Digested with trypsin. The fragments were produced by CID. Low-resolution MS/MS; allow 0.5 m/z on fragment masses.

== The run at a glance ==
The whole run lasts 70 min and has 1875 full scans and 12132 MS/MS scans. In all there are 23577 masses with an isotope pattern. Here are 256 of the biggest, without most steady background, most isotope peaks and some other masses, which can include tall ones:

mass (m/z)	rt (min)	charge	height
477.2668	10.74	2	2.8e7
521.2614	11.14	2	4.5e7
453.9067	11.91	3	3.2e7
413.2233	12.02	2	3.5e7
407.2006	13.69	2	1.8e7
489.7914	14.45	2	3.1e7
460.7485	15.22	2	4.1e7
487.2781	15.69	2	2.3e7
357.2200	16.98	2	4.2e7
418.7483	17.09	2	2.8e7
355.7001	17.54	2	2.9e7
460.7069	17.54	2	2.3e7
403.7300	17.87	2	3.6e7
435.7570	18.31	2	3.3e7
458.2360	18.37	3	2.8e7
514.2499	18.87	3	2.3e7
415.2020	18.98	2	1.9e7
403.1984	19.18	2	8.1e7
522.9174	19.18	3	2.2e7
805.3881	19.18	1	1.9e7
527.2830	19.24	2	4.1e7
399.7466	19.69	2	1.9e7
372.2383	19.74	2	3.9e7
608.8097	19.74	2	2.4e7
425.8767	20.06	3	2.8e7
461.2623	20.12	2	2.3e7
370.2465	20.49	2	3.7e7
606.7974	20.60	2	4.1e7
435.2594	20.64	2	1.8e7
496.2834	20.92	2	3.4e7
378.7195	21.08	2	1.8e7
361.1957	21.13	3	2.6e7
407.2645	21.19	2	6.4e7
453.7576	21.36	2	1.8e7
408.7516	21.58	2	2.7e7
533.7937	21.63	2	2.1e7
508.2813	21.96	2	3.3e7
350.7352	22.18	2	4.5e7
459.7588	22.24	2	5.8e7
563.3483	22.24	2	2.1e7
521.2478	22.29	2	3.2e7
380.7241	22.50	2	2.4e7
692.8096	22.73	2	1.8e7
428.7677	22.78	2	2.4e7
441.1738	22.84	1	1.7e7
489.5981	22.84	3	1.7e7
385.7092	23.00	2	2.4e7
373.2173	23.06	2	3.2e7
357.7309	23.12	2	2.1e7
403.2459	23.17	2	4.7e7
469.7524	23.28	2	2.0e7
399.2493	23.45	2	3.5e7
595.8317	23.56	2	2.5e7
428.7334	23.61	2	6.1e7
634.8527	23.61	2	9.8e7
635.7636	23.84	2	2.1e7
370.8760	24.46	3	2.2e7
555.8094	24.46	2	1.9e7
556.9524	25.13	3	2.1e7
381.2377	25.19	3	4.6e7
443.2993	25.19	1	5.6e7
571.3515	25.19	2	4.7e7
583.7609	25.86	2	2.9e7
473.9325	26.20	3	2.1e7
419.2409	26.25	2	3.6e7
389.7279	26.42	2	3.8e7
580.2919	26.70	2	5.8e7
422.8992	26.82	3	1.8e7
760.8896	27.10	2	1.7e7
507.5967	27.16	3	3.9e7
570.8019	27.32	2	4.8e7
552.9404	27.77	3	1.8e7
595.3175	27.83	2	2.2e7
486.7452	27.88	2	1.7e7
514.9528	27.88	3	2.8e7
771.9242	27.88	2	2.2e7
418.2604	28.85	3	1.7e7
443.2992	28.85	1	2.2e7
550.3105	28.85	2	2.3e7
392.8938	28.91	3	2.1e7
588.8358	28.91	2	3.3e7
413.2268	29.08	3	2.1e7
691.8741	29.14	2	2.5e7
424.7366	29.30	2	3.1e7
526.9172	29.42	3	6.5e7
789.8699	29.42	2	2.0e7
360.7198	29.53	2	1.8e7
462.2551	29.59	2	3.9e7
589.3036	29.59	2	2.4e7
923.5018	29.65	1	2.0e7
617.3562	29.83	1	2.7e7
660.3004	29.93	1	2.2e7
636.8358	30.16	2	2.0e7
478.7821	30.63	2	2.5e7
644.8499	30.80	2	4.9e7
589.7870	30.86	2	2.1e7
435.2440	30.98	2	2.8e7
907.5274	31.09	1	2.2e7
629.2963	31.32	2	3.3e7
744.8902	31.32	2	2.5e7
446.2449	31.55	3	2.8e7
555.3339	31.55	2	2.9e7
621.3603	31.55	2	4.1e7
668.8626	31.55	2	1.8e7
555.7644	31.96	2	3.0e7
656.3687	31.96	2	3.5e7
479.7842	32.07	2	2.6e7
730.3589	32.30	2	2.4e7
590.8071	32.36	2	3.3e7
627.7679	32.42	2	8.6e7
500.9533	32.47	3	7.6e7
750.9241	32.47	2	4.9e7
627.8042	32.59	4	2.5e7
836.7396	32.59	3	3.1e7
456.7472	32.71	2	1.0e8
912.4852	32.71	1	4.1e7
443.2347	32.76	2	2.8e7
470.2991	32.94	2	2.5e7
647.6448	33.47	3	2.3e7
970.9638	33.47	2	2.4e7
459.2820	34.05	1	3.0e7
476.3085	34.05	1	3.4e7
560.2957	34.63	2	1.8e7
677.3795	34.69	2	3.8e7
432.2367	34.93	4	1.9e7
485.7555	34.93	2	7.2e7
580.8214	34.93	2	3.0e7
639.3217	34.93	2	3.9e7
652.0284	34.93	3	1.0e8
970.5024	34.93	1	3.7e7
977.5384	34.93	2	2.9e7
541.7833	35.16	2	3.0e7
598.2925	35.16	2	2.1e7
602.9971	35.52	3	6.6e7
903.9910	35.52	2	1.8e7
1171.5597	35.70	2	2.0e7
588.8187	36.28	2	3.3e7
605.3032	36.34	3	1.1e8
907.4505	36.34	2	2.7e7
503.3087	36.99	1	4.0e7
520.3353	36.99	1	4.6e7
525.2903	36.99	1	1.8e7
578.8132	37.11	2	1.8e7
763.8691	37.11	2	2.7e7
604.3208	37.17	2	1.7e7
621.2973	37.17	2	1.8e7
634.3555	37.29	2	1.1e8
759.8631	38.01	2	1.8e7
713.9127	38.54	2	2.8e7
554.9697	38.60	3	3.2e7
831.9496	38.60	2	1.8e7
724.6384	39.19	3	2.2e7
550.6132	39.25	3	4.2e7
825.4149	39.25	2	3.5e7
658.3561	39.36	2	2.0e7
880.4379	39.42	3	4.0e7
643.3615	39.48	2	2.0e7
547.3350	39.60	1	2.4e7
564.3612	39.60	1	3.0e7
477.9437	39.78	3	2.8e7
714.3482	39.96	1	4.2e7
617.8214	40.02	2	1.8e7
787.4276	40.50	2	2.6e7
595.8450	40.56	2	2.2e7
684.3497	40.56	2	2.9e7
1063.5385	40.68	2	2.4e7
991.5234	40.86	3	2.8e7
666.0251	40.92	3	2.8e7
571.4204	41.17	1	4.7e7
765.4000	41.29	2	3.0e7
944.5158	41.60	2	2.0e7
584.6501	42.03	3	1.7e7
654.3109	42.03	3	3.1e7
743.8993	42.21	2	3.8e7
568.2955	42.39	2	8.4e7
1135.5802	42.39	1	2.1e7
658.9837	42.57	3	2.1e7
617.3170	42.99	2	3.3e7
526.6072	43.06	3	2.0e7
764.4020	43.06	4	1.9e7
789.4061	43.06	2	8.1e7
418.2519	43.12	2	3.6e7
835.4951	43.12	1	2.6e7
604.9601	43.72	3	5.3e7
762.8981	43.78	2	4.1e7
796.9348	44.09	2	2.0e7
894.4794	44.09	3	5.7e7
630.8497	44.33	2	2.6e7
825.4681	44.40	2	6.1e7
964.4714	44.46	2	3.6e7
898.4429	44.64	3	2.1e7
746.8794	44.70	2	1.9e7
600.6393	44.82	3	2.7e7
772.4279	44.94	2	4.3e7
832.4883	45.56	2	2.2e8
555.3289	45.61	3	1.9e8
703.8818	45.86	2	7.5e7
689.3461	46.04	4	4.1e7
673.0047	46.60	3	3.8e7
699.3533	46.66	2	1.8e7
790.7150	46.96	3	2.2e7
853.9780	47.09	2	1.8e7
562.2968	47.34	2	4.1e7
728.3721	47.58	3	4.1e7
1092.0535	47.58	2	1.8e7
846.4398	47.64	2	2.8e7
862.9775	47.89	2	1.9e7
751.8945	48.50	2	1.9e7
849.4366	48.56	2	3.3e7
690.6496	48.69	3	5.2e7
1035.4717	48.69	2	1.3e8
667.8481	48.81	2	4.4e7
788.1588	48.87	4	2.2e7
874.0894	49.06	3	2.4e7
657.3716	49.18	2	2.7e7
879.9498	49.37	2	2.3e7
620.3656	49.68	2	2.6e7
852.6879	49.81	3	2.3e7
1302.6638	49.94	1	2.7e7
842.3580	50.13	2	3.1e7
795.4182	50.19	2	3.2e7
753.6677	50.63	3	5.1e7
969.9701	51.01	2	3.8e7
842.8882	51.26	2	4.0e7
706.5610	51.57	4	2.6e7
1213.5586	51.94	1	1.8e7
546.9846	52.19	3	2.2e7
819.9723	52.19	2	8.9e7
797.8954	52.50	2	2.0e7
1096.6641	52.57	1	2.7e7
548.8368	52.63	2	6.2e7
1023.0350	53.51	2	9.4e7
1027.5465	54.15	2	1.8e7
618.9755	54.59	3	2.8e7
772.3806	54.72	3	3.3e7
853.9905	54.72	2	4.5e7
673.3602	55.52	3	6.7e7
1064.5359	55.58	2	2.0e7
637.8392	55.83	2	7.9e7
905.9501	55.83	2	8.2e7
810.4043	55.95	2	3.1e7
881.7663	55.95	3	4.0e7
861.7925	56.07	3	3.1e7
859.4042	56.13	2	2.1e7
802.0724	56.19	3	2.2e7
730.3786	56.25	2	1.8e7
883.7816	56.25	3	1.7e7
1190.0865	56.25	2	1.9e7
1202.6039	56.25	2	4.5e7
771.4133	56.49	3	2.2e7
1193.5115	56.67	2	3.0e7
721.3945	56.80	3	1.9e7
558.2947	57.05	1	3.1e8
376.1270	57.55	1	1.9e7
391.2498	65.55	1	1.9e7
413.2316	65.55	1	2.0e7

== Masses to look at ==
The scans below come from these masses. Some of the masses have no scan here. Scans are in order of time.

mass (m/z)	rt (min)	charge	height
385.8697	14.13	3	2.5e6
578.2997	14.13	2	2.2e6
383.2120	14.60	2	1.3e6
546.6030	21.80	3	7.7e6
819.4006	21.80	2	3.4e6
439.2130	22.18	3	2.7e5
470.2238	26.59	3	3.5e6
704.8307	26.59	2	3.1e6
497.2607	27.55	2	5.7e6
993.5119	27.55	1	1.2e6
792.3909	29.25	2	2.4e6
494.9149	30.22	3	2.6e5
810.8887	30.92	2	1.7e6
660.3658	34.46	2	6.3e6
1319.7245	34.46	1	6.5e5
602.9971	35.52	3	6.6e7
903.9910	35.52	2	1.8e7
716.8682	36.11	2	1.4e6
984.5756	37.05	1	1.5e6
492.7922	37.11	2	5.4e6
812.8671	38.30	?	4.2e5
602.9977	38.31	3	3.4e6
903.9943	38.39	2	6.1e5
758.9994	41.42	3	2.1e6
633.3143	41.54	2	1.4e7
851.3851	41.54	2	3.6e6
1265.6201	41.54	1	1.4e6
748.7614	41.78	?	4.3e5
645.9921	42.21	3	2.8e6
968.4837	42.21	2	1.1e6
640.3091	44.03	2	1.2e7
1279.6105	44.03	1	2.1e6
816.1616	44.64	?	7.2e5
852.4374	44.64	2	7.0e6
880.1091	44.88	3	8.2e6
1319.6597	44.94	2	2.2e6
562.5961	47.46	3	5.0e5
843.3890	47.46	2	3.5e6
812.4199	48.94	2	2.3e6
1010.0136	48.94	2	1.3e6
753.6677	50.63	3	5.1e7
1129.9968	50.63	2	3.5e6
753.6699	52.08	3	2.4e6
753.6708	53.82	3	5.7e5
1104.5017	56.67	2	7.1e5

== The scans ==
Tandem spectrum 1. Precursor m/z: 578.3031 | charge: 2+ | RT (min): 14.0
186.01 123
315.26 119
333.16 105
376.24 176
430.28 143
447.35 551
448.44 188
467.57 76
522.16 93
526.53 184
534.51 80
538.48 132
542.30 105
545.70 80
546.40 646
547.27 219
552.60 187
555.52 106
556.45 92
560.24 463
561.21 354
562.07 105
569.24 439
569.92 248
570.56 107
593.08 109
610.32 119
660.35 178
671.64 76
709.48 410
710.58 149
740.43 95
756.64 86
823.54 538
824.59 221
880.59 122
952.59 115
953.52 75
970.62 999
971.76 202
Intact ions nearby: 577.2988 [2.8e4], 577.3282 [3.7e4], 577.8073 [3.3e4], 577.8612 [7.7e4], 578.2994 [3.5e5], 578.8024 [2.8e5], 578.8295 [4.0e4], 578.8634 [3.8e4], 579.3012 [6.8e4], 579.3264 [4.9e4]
Peak annotations: [(376.24, "y3"), (546.40, "y5"), (709.48, "y6"), (823.54, "y7"), (970.62, "y8"), (333.16, "b3"), (610.32, "b5"), (952.59, "y8-H2O"), (315.26, "b3-H2O"), (430.28, "b4-NH3 or y4-NH3"), (447.35, "y4 or b4"), (569.24, "precursor-H2O^2+"), (547.27, "y5 isotope"), (710.58, "y6 isotope"), (824.59, "y7 isotope"), (971.76, "y8 isotope")]
Putative peptide: GKFNYVANSR
P(correct): 99%
Lower-ranked matches: n/a

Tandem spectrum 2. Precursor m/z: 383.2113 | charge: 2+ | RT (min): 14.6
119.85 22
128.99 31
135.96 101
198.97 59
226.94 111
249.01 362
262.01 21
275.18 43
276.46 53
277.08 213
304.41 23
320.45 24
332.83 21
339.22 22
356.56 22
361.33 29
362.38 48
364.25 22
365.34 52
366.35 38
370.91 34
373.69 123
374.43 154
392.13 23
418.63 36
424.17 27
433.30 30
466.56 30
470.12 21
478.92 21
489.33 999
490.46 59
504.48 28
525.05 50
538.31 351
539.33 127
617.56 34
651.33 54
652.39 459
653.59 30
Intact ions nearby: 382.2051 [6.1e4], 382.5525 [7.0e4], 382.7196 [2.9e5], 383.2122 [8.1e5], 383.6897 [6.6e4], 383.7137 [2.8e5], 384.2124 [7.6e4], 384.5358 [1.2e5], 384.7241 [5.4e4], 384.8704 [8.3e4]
Peak annotations: [(275.18, "y3"), (489.33, "y5"), (652.39, "y6"), (277.08, "b2"), (249.01, "a2"), (364.25, "a3"), (135.96, "imm Y"), (490.46, "y5 isotope")]
Putative peptide: IYDVGAK
P(correct): 90%
Lower-ranked matches: n/a

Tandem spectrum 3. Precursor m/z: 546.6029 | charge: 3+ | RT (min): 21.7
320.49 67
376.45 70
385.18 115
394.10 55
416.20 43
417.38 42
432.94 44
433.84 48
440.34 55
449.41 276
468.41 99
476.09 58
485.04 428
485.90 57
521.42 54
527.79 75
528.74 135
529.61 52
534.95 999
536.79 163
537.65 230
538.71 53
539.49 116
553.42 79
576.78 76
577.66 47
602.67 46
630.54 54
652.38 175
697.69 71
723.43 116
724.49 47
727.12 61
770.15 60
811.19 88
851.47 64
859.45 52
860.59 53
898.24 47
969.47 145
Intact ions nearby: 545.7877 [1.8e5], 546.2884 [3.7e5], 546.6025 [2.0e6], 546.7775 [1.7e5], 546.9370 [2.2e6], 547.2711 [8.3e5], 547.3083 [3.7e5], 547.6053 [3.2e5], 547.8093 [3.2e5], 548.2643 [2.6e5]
Peak annotations: [(468.41, "y4"), (539.49, "y5"), (652.38, "y6"), (723.43, "y7"), (851.47, "y8"), (727.12, "y13^2+"), (394.10, "b7^2+"), (416.20, "b4-H2O"), (385.18, "b7-H2O^2+"), (449.41, "b8-H2O^2+"), (969.47, "b9-NH3"), (485.04, "y13^3+ or b9-H2O^2+"), (724.49, "y7 isotope")]
Putative peptide: QGTFHSEQAIAYGTK
P(correct): 99%
Lower-ranked matches: n/a

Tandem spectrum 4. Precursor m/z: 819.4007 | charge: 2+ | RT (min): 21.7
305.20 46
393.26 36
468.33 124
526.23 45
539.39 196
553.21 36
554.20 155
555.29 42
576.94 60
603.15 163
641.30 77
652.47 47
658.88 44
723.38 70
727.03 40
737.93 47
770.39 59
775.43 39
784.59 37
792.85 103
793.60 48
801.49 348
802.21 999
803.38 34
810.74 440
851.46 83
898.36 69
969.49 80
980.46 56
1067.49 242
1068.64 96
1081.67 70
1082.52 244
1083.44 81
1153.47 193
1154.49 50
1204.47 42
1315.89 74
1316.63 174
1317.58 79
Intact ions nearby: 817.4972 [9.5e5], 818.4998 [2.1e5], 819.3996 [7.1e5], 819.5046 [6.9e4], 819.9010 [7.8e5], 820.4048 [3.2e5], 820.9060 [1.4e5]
The same neutral mass as scan 3, at another charge and at about the same time. The peaks in common include scan 3's y4, y5, y6, y7, y8 and y13^2+.
Peak annotations: [(305.20, "y3"), (468.33, "y4"), (539.39, "y5"), (652.47, "y6"), (723.38, "y7"), (851.46, "y8"), (980.46, "y9"), (1067.49, "y10"), (1204.47, "y11"), (603.15, "y11^2+"), (727.03, "y13^2+"), (553.21, "b5-H2O"), (554.20, "b5-NH3"), (641.30, "b6-NH3"), (770.39, "b7-NH3"), (898.36, "b8-NH3"), (969.49, "b9-NH3"), (1082.52, "b10-NH3"), (1153.47, "b11-NH3"), (1316.63, "b12-NH3"), (810.74, "precursor-H2O^2+"), (555.29, "b5-NH3 isotope"), (1068.64, "y10 isotope"), (1083.44, "b10-NH3 isotope"), (1154.49, "b11-NH3 isotope"), (1317.58, "b12-NH3 isotope")]
Putative peptide: QGTFHSEQAIAYGTK
P(correct): 99%
Lower-ranked matches: n/a

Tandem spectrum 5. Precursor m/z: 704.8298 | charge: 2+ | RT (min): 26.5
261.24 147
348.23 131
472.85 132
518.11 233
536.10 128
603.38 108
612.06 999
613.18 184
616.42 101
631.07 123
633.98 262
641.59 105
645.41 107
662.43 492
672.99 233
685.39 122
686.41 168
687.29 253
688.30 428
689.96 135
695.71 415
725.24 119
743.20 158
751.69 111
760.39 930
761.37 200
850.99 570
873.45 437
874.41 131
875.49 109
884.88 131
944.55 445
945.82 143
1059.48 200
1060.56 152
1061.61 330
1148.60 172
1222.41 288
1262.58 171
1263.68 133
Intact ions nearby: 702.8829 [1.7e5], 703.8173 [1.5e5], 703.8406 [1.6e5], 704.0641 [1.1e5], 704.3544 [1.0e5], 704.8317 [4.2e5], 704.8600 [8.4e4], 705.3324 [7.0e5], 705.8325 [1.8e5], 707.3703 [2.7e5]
Peak annotations: [(261.24, "y2"), (348.23, "y3"), (616.42, "y5"), (760.39, "y7"), (873.45, "y8"), (944.55, "y9"), (472.85, "y9^2+"), (1059.48, "y10"), (612.06, "y11^2+"), (1061.61, "b10"), (1148.60, "b11"), (1262.58, "b12"), (685.39, "y6-H2O"), (686.41, "y6-NH3"), (688.30, "b7-H2O"), (695.71, "precursor-H2O^2+"), (761.37, "y7 isotope"), (874.41, "y8 isotope"), (1060.56, "y10 isotope"), (1263.68, "b12 isotope")]
Putative peptide: SVYDALGSHMSNK
P(correct): 99%
Lower-ranked matches: n/a

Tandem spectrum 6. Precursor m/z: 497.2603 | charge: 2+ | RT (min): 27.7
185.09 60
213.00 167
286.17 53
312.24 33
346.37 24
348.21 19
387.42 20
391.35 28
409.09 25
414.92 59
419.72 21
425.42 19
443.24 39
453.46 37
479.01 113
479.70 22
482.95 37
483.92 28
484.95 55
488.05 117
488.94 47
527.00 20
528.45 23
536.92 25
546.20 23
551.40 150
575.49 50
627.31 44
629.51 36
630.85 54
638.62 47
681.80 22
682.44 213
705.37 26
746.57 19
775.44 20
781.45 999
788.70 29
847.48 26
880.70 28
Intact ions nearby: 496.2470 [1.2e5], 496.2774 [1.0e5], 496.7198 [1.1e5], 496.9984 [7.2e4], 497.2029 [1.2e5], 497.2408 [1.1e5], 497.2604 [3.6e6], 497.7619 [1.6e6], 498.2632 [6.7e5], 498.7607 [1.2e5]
Peak annotations: [(551.40, "y5"), (682.44, "y6"), (781.45, "y7"), (391.35, "y7^2+"), (880.70, "y8"), (213.00, "b2"), (312.24, "b3"), (443.24, "b4"), (629.51, "b6"), (847.48, "b8"), (425.42, "b4-H2O"), (488.05, "precursor-H2O^2+")]
Putative peptide: IVVMGESMK
P(correct): 99%
Lower-ranked matches: n/a

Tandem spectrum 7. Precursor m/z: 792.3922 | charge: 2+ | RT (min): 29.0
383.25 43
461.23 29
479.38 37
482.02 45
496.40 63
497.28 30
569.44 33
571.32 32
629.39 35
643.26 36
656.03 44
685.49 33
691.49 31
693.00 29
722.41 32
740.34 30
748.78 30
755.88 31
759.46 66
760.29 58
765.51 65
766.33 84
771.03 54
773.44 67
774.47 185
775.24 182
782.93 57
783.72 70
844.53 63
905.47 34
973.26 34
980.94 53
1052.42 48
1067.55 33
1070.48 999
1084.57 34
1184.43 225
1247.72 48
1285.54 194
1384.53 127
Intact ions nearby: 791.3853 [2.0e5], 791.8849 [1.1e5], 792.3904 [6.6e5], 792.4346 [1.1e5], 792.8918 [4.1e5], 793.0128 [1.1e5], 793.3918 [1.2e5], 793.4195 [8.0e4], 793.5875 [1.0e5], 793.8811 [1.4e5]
Peak annotations: [(482.02, "y4"), (629.39, "y5"), (844.53, "y7"), (973.26, "y8"), (1070.48, "y9"), (1184.43, "y10"), (1285.54, "y11"), (643.26, "y11^2+"), (1384.53, "y12"), (693.00, "y12^2+"), (740.34, "b7"), (1052.42, "y9-H2O"), (383.25, "b4-NH3"), (722.41, "b7-H2O"), (1084.57, "b10-H2O")]
Putative peptide: QAVTNPENTFYATK
P(correct): 99%
Lower-ranked matches: n/a

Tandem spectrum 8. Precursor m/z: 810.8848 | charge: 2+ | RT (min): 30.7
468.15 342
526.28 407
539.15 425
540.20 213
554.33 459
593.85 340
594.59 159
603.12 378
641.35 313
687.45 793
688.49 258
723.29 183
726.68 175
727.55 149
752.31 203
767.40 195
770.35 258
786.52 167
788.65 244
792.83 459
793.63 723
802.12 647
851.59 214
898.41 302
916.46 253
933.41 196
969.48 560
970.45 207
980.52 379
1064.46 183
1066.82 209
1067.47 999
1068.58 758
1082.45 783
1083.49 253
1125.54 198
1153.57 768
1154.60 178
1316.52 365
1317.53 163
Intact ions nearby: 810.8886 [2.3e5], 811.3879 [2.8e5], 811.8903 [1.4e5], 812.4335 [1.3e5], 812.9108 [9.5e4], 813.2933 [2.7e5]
Compared with scan 4, this peptide measures about 17.03 Da lighter. Shared peaks include that scan's y4, y5, y7, y8, y9, y10 and y11^2+.
Peak annotations: [(468.15, "y4"), (539.15, "y5"), (723.29, "y7"), (851.59, "y8"), (980.52, "y9"), (1067.47, "y10"), (603.12, "y11^2+"), (554.33, "b5"), (641.35, "b6"), (770.35, "b7"), (898.41, "b8"), (969.48, "b9"), (1082.45, "b10"), (1153.57, "b11"), (1316.52, "b12"), (687.45, "b13^2+"), (752.31, "b7-H2O"), (1064.46, "b10-H2O"), (526.28, "a5"), (1125.54, "a11"), (802.12, "precursor-H2O^2+"), (970.45, "b9 isotope"), (1068.58, "y10 isotope"), (1083.49, "b10 isotope"), (1154.60, "b11 isotope"), (1317.53, "b12 isotope")]
Putative peptide: [Gln->pyro-Glu]-QGTFHSEQAIAYGTK
P(correct): 99%
Lower-ranked matches: n/a

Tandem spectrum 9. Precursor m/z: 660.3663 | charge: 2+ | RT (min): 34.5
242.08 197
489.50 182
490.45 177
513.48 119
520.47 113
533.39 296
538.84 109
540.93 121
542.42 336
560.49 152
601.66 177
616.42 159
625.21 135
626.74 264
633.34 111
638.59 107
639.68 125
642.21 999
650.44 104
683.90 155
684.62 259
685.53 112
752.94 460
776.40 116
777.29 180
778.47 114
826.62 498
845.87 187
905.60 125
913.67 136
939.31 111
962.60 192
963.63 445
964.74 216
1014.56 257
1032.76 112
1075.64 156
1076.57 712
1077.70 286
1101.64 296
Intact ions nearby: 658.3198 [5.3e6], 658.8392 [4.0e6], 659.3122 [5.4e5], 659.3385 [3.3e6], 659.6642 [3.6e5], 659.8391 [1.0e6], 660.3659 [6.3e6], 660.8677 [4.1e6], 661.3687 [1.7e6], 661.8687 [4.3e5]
Peak annotations: [(601.66, "y5"), (826.62, "y7"), (913.67, "y8"), (1014.56, "y9"), (1101.64, "y10"), (625.21, "y11^2+"), (542.42, "y10-H2O^2+")]
Putative peptide: AFSTSPQILVEK
P(correct): 90%
Lower-ranked matches: n/a

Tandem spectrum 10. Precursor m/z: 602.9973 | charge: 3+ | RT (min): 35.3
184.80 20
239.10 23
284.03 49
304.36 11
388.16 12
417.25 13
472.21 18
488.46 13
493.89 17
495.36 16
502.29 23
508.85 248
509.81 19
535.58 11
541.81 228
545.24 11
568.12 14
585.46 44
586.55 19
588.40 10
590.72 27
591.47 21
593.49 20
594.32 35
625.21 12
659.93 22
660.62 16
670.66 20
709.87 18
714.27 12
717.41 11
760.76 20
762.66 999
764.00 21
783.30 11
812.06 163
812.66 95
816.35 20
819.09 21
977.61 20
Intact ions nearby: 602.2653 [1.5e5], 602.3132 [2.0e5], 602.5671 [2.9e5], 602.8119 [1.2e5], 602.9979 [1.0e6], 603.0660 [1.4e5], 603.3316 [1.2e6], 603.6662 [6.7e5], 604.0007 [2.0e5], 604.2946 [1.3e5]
Peak annotations: [(762.66, "y15^2+"), (508.85, "y15^3+"), (812.06, "y16^2+"), (541.81, "y16^3+"), (284.03, "b3"), (760.76, "b16^2+")]
Putative peptide: AIVPSGASTGIHEAVELR
P(correct): 90%
Lower-ranked matches: n/a

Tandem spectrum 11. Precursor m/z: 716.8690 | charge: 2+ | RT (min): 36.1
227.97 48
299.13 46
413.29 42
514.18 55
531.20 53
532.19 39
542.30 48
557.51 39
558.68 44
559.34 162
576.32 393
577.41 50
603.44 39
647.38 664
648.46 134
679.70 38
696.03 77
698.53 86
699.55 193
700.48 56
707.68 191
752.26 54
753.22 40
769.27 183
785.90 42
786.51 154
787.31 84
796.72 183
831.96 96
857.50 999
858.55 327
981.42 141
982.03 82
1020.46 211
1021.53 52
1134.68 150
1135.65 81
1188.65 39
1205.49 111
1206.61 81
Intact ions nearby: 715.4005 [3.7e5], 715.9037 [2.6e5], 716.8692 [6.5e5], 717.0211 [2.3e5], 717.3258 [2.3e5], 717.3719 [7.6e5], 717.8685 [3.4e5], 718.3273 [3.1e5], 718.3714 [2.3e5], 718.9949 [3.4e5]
Peak annotations: [(647.38, "y6"), (857.50, "y8"), (1020.46, "y9"), (1134.68, "y10"), (1205.49, "y11"), (603.44, "y11^2+"), (227.97, "b2"), (299.13, "b3"), (413.29, "b4"), (576.32, "b5"), (786.51, "b7"), (1188.65, "y11-NH3"), (559.34, "b5-NH3"), (769.27, "b7-NH3"), (707.68, "precursor-H2O^2+"), (577.41, "b5 isotope"), (648.46, "y6 isotope"), (787.31, "b7 isotope"), (858.55, "y8 isotope"), (1021.53, "y9 isotope"), (1135.65, "y10 isotope"), (1206.61, "y11 isotope")]
Putative peptide: NLANYPLPGNMTK
P(correct): 90%
Lower-ranked matches: n/a

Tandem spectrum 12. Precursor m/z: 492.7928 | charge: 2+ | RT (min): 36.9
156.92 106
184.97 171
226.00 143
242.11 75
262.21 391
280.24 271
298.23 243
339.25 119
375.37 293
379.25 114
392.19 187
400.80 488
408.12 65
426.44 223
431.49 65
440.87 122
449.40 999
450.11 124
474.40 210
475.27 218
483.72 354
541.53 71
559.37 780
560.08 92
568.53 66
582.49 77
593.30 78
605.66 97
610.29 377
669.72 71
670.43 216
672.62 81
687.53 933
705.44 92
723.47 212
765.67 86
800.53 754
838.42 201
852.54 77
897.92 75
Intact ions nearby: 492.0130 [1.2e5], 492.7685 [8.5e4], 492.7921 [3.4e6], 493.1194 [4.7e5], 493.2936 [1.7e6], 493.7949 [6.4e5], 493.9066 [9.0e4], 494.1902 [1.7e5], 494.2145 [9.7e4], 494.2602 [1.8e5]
Peak annotations: [(262.21, "y2"), (375.37, "y3"), (559.37, "y5"), (687.53, "y6"), (800.53, "y7"), (400.80, "y7^2+"), (449.40, "y8^2+"), (184.97, "b2"), (298.23, "b3"), (426.44, "b4"), (610.29, "b6"), (723.47, "b7"), (838.42, "b8"), (541.53, "y5-H2O"), (670.43, "y6-NH3"), (408.12, "b4-H2O"), (593.30, "b6-NH3"), (705.44, "b7-H2O"), (582.49, "a6"), (280.24, "b3-H2O or y5^2+"), (483.72, "precursor-H2O^2+")]
Putative peptide: SPLQAILDK
P(correct): 99%
Lower-ranked matches: n/a

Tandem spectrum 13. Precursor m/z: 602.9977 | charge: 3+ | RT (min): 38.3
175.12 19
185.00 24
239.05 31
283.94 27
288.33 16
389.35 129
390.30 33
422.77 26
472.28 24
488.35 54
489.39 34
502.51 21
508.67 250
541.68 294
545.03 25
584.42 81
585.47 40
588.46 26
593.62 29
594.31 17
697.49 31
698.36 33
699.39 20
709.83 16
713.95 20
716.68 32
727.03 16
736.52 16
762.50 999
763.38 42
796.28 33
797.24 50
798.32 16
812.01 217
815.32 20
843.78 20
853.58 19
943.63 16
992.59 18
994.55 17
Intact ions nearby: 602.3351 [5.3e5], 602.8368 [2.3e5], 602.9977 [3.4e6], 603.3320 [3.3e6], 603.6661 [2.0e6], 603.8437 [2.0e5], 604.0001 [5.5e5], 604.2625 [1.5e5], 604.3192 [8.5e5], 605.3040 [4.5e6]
Same precursor as scan 10, but 3 min later. The peaks in common include that scan's b3, y15^2+, y15^3+, y16^2+ and y16^3+.
Peak annotations: [(713.95, "y14^2+"), (762.50, "y15^2+"), (508.67, "y15^3+"), (812.01, "y16^2+"), (541.68, "y16^3+"), (185.00, "b2"), (283.94, "b3"), (698.36, "y6-H2O"), (699.39, "y6-H2O isotope")]
Putative peptide: AIVPSGASTGIHEAVELR
P(correct): 90%
Lower-ranked matches: n/a

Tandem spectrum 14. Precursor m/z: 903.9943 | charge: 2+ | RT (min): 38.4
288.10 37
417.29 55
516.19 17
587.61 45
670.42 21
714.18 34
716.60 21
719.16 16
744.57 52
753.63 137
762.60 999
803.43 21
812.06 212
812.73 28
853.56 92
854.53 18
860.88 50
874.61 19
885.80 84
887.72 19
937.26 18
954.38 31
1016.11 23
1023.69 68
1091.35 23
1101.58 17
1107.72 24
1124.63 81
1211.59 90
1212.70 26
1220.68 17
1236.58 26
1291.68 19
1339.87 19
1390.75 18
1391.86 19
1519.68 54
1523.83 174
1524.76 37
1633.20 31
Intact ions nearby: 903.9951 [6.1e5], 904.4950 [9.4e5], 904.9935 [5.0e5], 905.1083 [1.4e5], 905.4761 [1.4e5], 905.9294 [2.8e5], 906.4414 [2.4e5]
Same neutral mass as scan 13, in a different charge state and at about the same time. Recurring here: scan 13's y14^2+, y15^2+ and y16^2+.
Peak annotations: [(288.10, "y2"), (417.29, "y3"), (587.61, "y5"), (716.60, "y6"), (853.56, "y7"), (1023.69, "y9"), (1124.63, "y10"), (1211.59, "y11"), (670.42, "y13^2+"), (714.18, "y14^2+"), (1523.83, "y15"), (762.60, "y15^2+"), (812.06, "y16^2+"), (954.38, "b11"), (1220.68, "b13"), (1291.68, "b14"), (1390.75, "b15"), (1519.68, "b16"), (1107.72, "y10-NH3"), (753.63, "y15-H2O^2+"), (854.53, "y7 isotope"), (1212.70, "y11 isotope"), (1391.86, "b15 isotope"), (1524.76, "y15 isotope")]
Putative peptide: AIVPSGASTGIHEAVELR
P(correct): 99%
Lower-ranked matches: n/a

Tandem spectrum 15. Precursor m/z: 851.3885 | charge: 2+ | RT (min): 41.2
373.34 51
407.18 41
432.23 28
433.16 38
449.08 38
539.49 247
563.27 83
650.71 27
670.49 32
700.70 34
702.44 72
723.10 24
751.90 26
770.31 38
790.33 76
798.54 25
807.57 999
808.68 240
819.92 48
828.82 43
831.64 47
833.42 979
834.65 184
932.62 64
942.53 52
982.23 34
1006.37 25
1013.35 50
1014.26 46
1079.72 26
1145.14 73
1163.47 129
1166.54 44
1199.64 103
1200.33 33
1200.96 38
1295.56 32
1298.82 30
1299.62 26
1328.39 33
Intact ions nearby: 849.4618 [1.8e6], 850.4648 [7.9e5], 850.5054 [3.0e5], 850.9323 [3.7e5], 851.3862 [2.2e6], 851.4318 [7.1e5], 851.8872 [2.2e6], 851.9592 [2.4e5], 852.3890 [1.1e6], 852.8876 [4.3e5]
Peak annotations: [(539.49, "y5"), (702.44, "y6"), (932.62, "y8"), (1079.72, "y9"), (1166.54, "y10"), (407.18, "b3"), (770.31, "b6"), (1163.47, "b9")]
Putative peptide: M[Oxidation]C[Carbamidomethyl]VESFTEYPPLGR
P(correct): 99%
Lower-ranked matches: n/a

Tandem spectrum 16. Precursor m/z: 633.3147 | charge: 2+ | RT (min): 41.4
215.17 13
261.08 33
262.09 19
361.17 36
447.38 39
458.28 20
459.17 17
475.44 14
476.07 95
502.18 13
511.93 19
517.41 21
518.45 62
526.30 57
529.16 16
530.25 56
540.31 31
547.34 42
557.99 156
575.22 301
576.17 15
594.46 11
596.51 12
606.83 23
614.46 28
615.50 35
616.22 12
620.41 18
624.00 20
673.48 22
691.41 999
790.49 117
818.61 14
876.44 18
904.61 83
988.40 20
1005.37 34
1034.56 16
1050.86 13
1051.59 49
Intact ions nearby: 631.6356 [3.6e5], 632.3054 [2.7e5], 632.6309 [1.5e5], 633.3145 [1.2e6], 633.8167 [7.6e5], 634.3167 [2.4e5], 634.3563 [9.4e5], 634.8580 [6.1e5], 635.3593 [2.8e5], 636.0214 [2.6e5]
Peak annotations: [(261.08, "y3"), (447.38, "y5"), (691.41, "y7"), (790.49, "y8"), (904.61, "y9"), (1051.59, "y10"), (526.30, "y10^2+"), (476.07, "b4"), (575.22, "b5"), (1005.37, "b9"), (673.48, "y7-H2O"), (517.41, "y10-H2O^2+"), (458.28, "b4-H2O"), (547.34, "a5"), (576.17, "b5 isotope")]
Putative peptide: VDFNVPFGEGGK
P(correct): 99%
Lower-ranked matches: n/a

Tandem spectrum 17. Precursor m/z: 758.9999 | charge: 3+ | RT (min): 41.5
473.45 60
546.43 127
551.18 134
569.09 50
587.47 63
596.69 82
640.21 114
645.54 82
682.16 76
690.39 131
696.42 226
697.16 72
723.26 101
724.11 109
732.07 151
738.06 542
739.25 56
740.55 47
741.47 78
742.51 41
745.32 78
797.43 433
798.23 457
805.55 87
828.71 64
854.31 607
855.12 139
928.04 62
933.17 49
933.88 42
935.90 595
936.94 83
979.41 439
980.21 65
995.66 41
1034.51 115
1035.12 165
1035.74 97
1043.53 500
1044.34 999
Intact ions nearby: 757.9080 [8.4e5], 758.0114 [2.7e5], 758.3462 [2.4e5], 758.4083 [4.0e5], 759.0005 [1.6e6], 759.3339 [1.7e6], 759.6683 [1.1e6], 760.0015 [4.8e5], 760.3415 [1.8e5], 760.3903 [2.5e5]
Peak annotations: [(546.43, "y4"), (645.54, "y5"), (805.55, "y6"), (596.69, "y9^2+"), (640.21, "y10^2+"), (797.43, "y13^2+"), (854.31, "y14^2+"), (935.90, "y15^2+"), (979.41, "y16^2+"), (1043.53, "y17^2+"), (587.47, "y9-H2O^2+"), (741.47, "a6"), (696.42, "y11^2+ or y17^3+")]
Putative peptide: [Acetyl]-M[Oxidation]ESYISDLSRDDC[Carbamidomethyl]VYHAR
P(correct): 99%
Lower-ranked matches: n/a

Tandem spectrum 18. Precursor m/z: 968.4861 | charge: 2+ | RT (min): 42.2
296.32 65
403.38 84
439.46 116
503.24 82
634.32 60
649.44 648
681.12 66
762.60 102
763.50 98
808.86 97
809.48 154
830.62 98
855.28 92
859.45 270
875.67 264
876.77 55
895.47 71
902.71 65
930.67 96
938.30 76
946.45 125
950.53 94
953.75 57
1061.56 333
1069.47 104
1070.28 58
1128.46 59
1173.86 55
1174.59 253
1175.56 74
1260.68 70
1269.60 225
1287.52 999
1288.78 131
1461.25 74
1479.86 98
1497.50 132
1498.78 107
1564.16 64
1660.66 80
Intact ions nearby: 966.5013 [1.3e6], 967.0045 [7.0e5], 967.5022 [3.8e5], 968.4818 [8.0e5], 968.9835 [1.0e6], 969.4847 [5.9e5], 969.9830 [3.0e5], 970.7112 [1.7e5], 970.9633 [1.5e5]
Peak annotations: [(439.46, "y3"), (649.44, "y5"), (762.60, "y6"), (875.67, "y7"), (1479.86, "y12"), (808.86, "y13^2+"), (859.45, "y14^2+"), (1061.56, "b9"), (1174.59, "b10"), (1287.52, "b11"), (1660.66, "b14"), (1260.68, "y10-NH3"), (1269.60, "b11-H2O"), (876.77, "y7 isotope"), (1175.56, "b10 isotope")]
Putative peptide: FATHSDC[Carbamidomethyl]EIIIPLYEK
P(correct): 99%
Lower-ranked matches: n/a

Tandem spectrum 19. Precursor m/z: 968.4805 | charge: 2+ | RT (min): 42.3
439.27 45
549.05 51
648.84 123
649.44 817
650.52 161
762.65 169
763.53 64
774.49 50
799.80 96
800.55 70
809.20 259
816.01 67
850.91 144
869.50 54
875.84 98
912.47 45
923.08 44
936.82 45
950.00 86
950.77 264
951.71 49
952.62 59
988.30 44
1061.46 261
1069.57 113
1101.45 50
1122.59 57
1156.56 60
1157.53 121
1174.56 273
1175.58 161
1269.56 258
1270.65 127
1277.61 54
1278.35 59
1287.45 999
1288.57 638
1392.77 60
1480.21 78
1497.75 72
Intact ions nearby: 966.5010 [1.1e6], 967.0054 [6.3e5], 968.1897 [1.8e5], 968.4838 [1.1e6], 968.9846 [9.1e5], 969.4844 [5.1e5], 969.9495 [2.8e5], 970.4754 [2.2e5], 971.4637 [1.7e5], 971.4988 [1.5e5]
Same precursor as scan 18 and at about the same time. Recurring here: that scan's b9, b10, y5, y6 and y13^2+.
Peak annotations: [(649.44, "y5"), (762.65, "y6"), (1277.61, "y10"), (1392.77, "y11"), (809.20, "y13^2+"), (1061.46, "b9"), (1174.56, "b10"), (1497.75, "b13"), (1156.56, "b10-H2O"), (1157.53, "b10-NH3"), (1269.56, "b11-H2O"), (650.52, "y5 isotope"), (763.53, "y6 isotope"), (1175.58, "b10 isotope"), (1270.65, "b11-H2O isotope")]
Putative peptide: FATHSDC[Carbamidomethyl]EIIIPLYEK
P(correct): 99%
Lower-ranked matches: n/a

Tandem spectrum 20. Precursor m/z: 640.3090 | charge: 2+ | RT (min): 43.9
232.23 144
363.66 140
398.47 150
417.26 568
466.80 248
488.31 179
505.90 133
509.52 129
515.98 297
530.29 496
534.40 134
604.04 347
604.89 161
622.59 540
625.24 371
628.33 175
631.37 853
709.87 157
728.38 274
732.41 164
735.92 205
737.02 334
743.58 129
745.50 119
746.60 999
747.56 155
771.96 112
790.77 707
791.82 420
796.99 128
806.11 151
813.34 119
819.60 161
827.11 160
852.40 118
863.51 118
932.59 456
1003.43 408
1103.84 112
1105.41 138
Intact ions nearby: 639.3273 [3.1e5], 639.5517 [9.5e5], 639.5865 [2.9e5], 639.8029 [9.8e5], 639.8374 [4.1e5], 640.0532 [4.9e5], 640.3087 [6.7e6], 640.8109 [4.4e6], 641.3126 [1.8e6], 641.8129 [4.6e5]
Peak annotations: [(232.23, "y2"), (417.26, "y4"), (530.29, "y5"), (746.60, "y7"), (932.59, "y8"), (466.80, "y8^2+"), (1003.43, "y9"), (534.40, "b4"), (863.51, "b7"), (1105.41, "b10"), (728.38, "y7-H2O"), (732.41, "b6-H2O"), (747.56, "y7 isotope")]
Putative peptide: EFAWDTLNAGR
P(correct): 99%
Lower-ranked matches: n/a

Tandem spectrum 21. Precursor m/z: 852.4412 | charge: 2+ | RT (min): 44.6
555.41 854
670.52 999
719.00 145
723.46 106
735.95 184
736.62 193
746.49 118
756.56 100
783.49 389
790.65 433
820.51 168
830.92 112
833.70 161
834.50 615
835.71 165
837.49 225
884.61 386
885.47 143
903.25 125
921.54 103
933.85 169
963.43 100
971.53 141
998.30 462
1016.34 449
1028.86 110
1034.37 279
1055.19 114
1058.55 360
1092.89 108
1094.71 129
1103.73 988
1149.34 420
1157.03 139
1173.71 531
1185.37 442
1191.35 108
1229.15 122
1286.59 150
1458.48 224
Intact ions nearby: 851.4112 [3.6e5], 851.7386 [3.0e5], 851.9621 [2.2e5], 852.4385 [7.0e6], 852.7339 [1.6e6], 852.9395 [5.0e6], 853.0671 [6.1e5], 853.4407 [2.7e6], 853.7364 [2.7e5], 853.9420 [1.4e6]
Peak annotations: [(555.41, "y5"), (670.52, "y6"), (783.49, "y7"), (884.61, "y8"), (971.53, "y9"), (1058.55, "y10"), (1173.71, "y11"), (1286.59, "y12"), (820.51, "b8"), (921.54, "b9"), (1034.37, "b10"), (1149.34, "b11"), (885.47, "y8 isotope")]
Putative peptide: GSLC[Carbamidomethyl]IDSSTIDPIVAR
P(correct): 99%
Lower-ranked matches: n/a

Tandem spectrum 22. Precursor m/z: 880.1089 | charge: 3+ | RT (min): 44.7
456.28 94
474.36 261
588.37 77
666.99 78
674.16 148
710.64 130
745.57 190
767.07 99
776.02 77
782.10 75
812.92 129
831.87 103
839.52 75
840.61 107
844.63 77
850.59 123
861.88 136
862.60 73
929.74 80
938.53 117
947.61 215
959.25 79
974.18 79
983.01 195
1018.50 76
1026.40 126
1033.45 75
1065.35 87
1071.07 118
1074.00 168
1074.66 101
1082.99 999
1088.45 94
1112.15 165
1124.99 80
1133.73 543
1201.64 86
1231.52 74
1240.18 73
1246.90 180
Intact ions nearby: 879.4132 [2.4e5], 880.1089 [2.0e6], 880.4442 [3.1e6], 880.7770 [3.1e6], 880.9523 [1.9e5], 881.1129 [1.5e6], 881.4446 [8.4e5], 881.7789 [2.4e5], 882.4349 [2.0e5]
Peak annotations: [(474.36, "y4"), (674.16, "y6"), (745.57, "y7"), (844.63, "y8"), (1088.45, "y10"), (1201.64, "y11"), (850.59, "b9"), (776.02, "b17^2+"), (840.61, "b18^2+"), (947.61, "b20^2+"), (983.01, "b21^2+"), (1018.50, "b22^2+"), (1082.99, "b23^2+"), (1133.73, "b24^2+"), (1246.90, "b26^2+"), (456.28, "y4-H2O"), (1071.07, "y22-H2O^2+"), (666.99, "b15-H2O^2+"), (767.07, "b17-H2O^2+"), (938.53, "b20-H2O^2+"), (974.18, "b21-H2O^2+"), (1074.00, "b23-H2O^2+"), (710.64, "y13^2+ or b16-H2O^2+")]
Putative peptide: SHVGVTLVGSPAGGMSIEDVAAETPEK
P(correct): 99%
Lower-ranked matches: n/a

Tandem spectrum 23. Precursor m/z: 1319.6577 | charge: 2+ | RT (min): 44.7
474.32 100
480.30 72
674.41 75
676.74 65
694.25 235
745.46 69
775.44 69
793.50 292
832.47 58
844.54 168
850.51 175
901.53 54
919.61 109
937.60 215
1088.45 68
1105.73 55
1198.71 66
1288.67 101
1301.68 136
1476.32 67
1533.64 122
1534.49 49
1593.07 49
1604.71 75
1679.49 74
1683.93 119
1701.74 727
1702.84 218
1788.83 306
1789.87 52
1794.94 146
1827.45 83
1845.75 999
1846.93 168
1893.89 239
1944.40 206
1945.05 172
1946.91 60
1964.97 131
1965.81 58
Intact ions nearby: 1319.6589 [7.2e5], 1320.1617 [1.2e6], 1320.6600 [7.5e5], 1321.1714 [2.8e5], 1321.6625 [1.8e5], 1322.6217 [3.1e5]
The same neutral mass as scan 22, at another charge and at about the same time. The peaks in common include scan 22's b9, y4, y6, y7, y8 and y10.
Peak annotations: [(474.32, "y4"), (674.41, "y6"), (745.46, "y7"), (844.54, "y8"), (1088.45, "y10"), (1288.67, "y12"), (1533.64, "y15"), (1604.71, "y16"), (1701.74, "y17"), (1788.83, "y18"), (1845.75, "y19"), (1945.05, "y20"), (480.30, "b5"), (694.25, "b7"), (793.50, "b8"), (850.51, "b9"), (937.60, "b10"), (1105.73, "b12"), (1794.94, "b19"), (1893.89, "b20"), (1964.97, "b21"), (1683.93, "y17-H2O"), (1198.71, "y25-H2O^2+"), (775.44, "b8-H2O"), (832.47, "b9-H2O"), (919.61, "b10-H2O"), (1946.91, "b21-H2O"), (1534.49, "y15 isotope"), (1702.84, "y17 isotope"), (1789.87, "y18 isotope"), (1846.93, "y19 isotope"), (1965.81, "b21 isotope")]
Putative peptide: SHVGVTLVGSPAGGMSIEDVAAETPEK
P(correct): 99%
Lower-ranked matches: n/a

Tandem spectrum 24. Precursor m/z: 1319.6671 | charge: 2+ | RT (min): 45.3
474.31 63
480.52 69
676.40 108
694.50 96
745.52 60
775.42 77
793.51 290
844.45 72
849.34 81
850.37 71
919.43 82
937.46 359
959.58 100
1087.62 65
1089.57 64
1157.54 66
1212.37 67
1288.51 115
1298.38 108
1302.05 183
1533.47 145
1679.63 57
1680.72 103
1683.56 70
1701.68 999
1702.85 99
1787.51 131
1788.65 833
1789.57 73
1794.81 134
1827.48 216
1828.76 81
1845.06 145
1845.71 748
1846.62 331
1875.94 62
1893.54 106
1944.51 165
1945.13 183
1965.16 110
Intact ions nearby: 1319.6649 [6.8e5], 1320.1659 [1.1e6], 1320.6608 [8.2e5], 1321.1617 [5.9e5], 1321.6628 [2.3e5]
The same neutral mass as scan 22, in a different charge state. Shared peaks include scan 22's y4, y7 and y8.
Peak annotations: [(474.31, "y4"), (745.52, "y7"), (844.45, "y8"), (959.58, "y9"), (1288.51, "y12"), (1533.47, "y15"), (1701.68, "y17"), (1788.65, "y18"), (1845.71, "y19"), (1945.13, "y20"), (694.50, "b7"), (793.51, "b8"), (937.46, "b10"), (1679.63, "b18"), (1794.81, "b19"), (1965.16, "b21"), (1683.56, "y17-H2O"), (1828.76, "y19-NH3"), (676.40, "b7-H2O"), (775.42, "b8-H2O"), (919.43, "b10-H2O"), (1087.62, "b12-H2O"), (1875.94, "b20-H2O"), (1702.85, "y17 isotope"), (1789.57, "y18 isotope"), (1846.62, "y19 isotope")]
Putative peptide: SHVGVTLVGSPAGGMSIEDVAAETPEK
P(correct): 99%
Lower-ranked matches: n/a

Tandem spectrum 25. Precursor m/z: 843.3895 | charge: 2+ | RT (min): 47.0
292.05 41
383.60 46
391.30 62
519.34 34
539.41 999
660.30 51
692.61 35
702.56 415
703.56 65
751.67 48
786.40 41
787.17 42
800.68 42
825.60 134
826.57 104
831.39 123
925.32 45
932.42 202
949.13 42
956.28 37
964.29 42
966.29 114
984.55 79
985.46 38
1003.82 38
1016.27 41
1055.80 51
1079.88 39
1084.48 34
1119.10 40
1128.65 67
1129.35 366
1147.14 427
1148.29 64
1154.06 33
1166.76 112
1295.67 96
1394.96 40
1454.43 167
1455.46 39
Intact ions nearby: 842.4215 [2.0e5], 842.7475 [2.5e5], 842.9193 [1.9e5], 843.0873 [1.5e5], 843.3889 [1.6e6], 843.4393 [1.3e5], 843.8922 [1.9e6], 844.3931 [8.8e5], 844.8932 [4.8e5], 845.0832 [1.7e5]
Against scan 15, this peptide measures about 16.00 Da lighter. Recurring here: that scan's y5, y6, y8 and y10. Shifted by that mass: that scan's b3 to 391.30.
Peak annotations: [(539.41, "y5"), (702.56, "y6"), (831.39, "y7"), (932.42, "y8"), (1166.76, "y10"), (1295.67, "y11"), (292.05, "b2"), (391.30, "b3"), (984.55, "b8"), (1454.43, "b12"), (966.29, "b8-H2O"), (1129.35, "b9-H2O"), (703.56, "y6 isotope"), (985.46, "b8 isotope"), (1455.46, "b12 isotope")]
Putative peptide: MC[Carbamidomethyl]VESFTEYPPLGR
P(correct): 99%
Lower-ranked matches: n/a

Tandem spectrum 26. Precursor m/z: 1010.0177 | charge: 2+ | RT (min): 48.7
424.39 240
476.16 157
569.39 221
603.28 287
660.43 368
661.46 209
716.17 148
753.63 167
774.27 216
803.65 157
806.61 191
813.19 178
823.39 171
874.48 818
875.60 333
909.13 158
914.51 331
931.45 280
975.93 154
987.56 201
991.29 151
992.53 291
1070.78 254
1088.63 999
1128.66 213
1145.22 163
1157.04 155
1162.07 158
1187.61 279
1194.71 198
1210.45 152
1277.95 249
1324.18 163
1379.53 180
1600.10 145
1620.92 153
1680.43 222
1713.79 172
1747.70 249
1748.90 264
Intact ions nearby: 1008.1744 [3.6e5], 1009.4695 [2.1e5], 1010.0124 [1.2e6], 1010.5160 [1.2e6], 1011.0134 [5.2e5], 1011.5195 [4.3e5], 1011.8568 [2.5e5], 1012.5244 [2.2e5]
Peak annotations: [(603.28, "y5"), (660.43, "y6"), (874.48, "y8"), (987.56, "y9"), (1088.63, "y10"), (1187.61, "y11"), (476.16, "b4"), (931.45, "b8"), (909.13, "y16-H2O^2+"), (914.51, "b8-NH3"), (1128.66, "b10-NH3"), (661.46, "y6 isotope"), (875.60, "y8 isotope")]
Putative peptide: SPQYNEIVTLTLGNGEQR
P(correct): 90%
Lower-ranked matches: n/a

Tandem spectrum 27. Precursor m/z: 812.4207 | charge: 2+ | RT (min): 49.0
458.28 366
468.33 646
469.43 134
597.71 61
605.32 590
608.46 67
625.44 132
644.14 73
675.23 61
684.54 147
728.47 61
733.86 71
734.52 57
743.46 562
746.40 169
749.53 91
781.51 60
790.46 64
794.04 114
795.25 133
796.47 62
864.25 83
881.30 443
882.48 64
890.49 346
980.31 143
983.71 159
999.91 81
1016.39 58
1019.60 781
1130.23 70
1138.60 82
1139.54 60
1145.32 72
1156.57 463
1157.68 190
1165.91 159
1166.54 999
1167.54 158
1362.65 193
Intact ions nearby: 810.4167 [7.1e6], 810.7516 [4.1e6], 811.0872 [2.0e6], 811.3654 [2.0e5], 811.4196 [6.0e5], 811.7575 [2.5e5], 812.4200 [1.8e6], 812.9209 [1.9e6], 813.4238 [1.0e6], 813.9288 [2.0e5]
Peak annotations: [(458.28, "y4"), (605.32, "y5"), (734.52, "y6"), (881.30, "y7"), (980.31, "y8"), (644.14, "b6"), (743.46, "b7"), (890.49, "b8"), (1019.60, "b9"), (1166.54, "b10"), (1362.65, "b12"), (746.40, "b13^2+"), (864.25, "y7-NH3"), (1138.60, "a10"), (882.48, "y7 isotope"), (1167.54, "b10 isotope")]
Putative peptide: LTSKDVVFEFPVEN
P(correct): 99%
Lower-ranked matches: n/a

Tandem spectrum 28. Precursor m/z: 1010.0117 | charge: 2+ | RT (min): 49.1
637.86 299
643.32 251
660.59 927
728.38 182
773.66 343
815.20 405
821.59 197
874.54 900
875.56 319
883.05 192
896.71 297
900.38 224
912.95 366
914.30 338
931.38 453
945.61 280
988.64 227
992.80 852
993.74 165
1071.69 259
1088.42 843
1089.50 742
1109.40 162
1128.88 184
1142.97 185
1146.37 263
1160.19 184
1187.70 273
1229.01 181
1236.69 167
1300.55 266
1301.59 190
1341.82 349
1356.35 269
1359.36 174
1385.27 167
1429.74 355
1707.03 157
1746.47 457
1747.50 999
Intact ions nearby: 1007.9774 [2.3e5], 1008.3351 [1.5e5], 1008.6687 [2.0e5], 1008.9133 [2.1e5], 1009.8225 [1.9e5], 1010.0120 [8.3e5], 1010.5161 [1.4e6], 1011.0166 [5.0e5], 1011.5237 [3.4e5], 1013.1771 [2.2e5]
Same precursor as scan 26 and at about the same time. Shared peaks include that scan's b8, y6, y8, y10 and y11.
Peak annotations: [(660.59, "y6"), (773.66, "y7"), (874.54, "y8"), (1088.42, "y10"), (1187.70, "y11"), (1300.55, "y12"), (1429.74, "y13"), (1707.03, "y15"), (931.38, "b8"), (643.32, "y6-NH3"), (1071.69, "y10-NH3"), (914.30, "b8-NH3"), (1341.82, "b12-H2O"), (875.56, "y8 isotope"), (1301.59, "y12 isotope")]
Putative peptide: SPQYNEIVTLTLGNGEQR
P(correct): 90%
Lower-ranked matches: n/a

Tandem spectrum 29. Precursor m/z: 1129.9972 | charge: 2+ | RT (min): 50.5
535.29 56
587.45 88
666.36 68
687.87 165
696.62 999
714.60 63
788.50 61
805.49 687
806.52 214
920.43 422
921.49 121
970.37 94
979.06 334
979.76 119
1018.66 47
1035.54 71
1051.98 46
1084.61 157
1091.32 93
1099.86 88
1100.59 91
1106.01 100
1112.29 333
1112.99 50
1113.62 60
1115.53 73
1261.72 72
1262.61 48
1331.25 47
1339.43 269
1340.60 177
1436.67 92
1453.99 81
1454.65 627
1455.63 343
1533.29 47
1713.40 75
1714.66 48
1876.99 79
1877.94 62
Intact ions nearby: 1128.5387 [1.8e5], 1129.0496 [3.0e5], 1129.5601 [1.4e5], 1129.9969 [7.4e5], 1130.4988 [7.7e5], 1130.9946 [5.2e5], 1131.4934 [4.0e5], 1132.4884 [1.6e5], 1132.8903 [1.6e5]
Peak annotations: [(805.49, "y6"), (920.43, "y7"), (1035.54, "y8"), (696.62, "y11^2+"), (979.06, "y16^2+"), (666.36, "b5"), (1339.43, "b11"), (1454.65, "b12"), (1876.99, "b15"), (587.45, "y9-H2O^2+"), (1261.72, "y10-NH3"), (535.29, "b4-H2O"), (1436.67, "b12-H2O"), (970.37, "y16-H2O^2+ or y16-NH3^2+"), (806.52, "y6 isotope"), (921.49, "y7 isotope"), (1262.61, "y10-NH3 isotope"), (1340.60, "b11 isotope"), (1455.63, "b12 isotope"), (1877.94, "b15 isotope")]
Putative peptide: [Acetyl]-MESYISDLSRDDC[Carbamidomethyl]VYHAR
P(correct): 90%
Lower-ranked matches: n/a

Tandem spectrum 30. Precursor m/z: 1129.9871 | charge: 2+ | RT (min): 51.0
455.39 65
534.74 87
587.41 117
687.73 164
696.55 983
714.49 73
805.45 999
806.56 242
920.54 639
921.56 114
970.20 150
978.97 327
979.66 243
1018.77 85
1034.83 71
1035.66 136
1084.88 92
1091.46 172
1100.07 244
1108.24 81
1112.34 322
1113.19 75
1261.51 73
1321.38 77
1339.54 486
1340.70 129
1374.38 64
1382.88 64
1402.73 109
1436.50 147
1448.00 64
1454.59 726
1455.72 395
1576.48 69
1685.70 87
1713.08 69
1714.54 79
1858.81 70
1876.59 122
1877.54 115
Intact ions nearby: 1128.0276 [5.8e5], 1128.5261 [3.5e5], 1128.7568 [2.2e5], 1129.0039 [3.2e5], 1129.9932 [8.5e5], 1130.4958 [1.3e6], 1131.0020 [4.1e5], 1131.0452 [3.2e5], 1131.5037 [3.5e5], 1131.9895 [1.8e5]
Same precursor as scan 29 and at about the same time. Shared peaks include that scan's b11, b12, b15, y6, y7, y8, y11^2+ and y16^2+.
Peak annotations: [(805.45, "y6"), (920.54, "y7"), (1035.66, "y8"), (696.55, "y11^2+"), (978.97, "y16^2+"), (1339.54, "b11"), (1454.59, "b12"), (1876.59, "b15"), (587.41, "y9-H2O^2+"), (1261.51, "y10-NH3"), (970.20, "y16-H2O^2+"), (1321.38, "b11-H2O"), (1436.50, "b12-H2O"), (1858.81, "b15-H2O"), (1685.70, "a14"), (806.56, "y6 isotope"), (921.56, "y7 isotope"), (1340.70, "b11 isotope"), (1455.72, "b12 isotope"), (1877.54, "b15 isotope")]
Putative peptide: [Acetyl]-MESYISDLSRDDC[Carbamidomethyl]VYHAR
P(correct): 90%
Lower-ranked matches: n/a

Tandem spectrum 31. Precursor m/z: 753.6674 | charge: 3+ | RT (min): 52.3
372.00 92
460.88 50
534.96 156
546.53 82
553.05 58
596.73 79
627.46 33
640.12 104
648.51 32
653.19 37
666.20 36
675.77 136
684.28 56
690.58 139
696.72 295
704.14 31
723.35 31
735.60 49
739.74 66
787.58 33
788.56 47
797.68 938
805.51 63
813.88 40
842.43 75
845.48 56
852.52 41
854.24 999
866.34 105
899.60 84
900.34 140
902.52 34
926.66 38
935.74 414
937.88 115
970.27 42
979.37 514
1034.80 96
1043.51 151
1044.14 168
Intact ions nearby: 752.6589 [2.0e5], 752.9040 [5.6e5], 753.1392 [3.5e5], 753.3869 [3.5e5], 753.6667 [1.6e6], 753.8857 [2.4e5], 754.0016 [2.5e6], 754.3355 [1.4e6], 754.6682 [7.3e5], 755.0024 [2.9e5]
The same neutral mass as scan 29, in a different charge state, but 2 min later. Shared peaks include scan 29's y6, y11^2+ and y16^2+.
Peak annotations: [(546.53, "y4"), (805.51, "y6"), (460.88, "y7^2+"), (640.12, "y10^2+"), (696.72, "y11^2+"), (797.68, "y13^2+"), (854.24, "y14^2+"), (935.74, "y15^2+"), (979.37, "y16^2+"), (534.96, "b9^2+"), (627.46, "y5-H2O"), (902.52, "y7-H2O"), (648.51, "b5-H2O"), (1034.80, "y17-H2O^2+ or b17-NH3^2+")]
Putative peptide: [Acetyl]-MESYISDLSRDDC[Carbamidomethyl]VYHAR
P(correct): 99%
Lower-ranked matches: n/a

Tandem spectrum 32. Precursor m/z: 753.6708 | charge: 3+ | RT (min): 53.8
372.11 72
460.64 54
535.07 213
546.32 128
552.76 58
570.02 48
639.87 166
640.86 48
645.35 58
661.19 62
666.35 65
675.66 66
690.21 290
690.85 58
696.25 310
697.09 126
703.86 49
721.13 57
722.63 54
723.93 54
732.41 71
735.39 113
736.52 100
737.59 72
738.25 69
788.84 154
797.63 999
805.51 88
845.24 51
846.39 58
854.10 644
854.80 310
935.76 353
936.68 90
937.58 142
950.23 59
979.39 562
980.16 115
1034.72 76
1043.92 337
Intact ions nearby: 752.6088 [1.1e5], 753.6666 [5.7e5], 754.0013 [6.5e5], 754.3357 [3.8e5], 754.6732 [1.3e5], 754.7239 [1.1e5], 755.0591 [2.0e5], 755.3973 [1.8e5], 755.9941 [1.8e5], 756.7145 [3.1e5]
Same precursor as scan 31, but 2 min later. Recurring here: scan 31's y4, y6, y10^2+, y13^2+, y14^2+, y15^2+ and y16^2+.
Peak annotations: [(546.32, "y4"), (645.35, "y5"), (805.51, "y6"), (639.87, "y10^2+"), (797.63, "y13^2+"), (854.10, "y14^2+"), (935.76, "y15^2+"), (979.39, "y16^2+"), (1043.92, "y17^2+"), (666.35, "b5"), (372.11, "b3-H2O"), (735.39, "b6-H2O"), (535.07, "b9^2+ or b4-H2O"), (696.25, "y11^2+ or y17^3+"), (788.84, "y13-NH3^2+ or y13-H2O^2+")]
Putative peptide: [Acetyl]-MESYISDLSRDDC[Carbamidomethyl]VYHAR
P(correct): 99%
Lower-ranked matches: n/a

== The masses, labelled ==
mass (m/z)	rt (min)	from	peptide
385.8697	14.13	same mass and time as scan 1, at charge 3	GKFNYVANSR
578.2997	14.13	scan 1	GKFNYVANSR
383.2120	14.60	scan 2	IYDVGAK
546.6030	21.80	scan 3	QGTFHSEQAIAYGTK
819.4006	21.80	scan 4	QGTFHSEQAIAYGTK
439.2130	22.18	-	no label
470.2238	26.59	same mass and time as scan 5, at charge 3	SVYDALGSHMSNK
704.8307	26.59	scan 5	SVYDALGSHMSNK
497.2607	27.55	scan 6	IVVMGESMK
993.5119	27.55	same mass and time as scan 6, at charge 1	IVVMGESMK
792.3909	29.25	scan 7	QAVTNPENTFYATK
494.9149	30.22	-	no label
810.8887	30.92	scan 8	[Gln->pyro-Glu]-QGTFHSEQAIAYGTK
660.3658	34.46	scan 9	AFSTSPQILVEK
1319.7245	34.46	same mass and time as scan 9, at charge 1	AFSTSPQILVEK
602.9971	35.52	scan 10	AIVPSGASTGIHEAVELR
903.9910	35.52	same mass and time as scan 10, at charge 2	AIVPSGASTGIHEAVELR
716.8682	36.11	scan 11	NLANYPLPGNMTK
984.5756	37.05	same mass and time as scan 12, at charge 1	SPLQAILDK
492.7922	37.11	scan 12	SPLQAILDK
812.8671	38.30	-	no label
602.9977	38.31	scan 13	AIVPSGASTGIHEAVELR
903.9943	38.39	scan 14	AIVPSGASTGIHEAVELR
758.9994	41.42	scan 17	[Acetyl]-M[Oxidation]ESYISDLSRDDC[Carbamidomethyl]VYHAR
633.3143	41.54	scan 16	VDFNVPFGEGGK
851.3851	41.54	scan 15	M[Oxidation]C[Carbamidomethyl]VESFTEYPPLGR
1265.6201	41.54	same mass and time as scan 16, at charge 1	VDFNVPFGEGGK
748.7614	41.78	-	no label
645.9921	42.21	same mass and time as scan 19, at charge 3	FATHSDC[Carbamidomethyl]EIIIPLYEK
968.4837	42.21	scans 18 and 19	FATHSDC[Carbamidomethyl]EIIIPLYEK
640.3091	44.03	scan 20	EFAWDTLNAGR
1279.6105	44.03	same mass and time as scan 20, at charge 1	EFAWDTLNAGR
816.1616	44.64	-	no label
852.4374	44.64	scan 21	GSLC[Carbamidomethyl]IDSSTIDPIVAR
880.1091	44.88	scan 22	SHVGVTLVGSPAGGMSIEDVAAETPEK
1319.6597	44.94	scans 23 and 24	SHVGVTLVGSPAGGMSIEDVAAETPEK
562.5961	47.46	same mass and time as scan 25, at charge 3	MC[Carbamidomethyl]VESFTEYPPLGR
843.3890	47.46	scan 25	MC[Carbamidomethyl]VESFTEYPPLGR
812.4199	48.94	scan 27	LTSKDVVFEFPVEN
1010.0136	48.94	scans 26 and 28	SPQYNEIVTLTLGNGEQR
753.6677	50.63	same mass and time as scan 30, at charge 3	[Acetyl]-MESYISDLSRDDC[Carbamidomethyl]VYHAR
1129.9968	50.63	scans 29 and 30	[Acetyl]-MESYISDLSRDDC[Carbamidomethyl]VYHAR
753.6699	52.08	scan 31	[Acetyl]-MESYISDLSRDDC[Carbamidomethyl]VYHAR
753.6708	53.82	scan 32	[Acetyl]-MESYISDLSRDDC[Carbamidomethyl]VYHAR
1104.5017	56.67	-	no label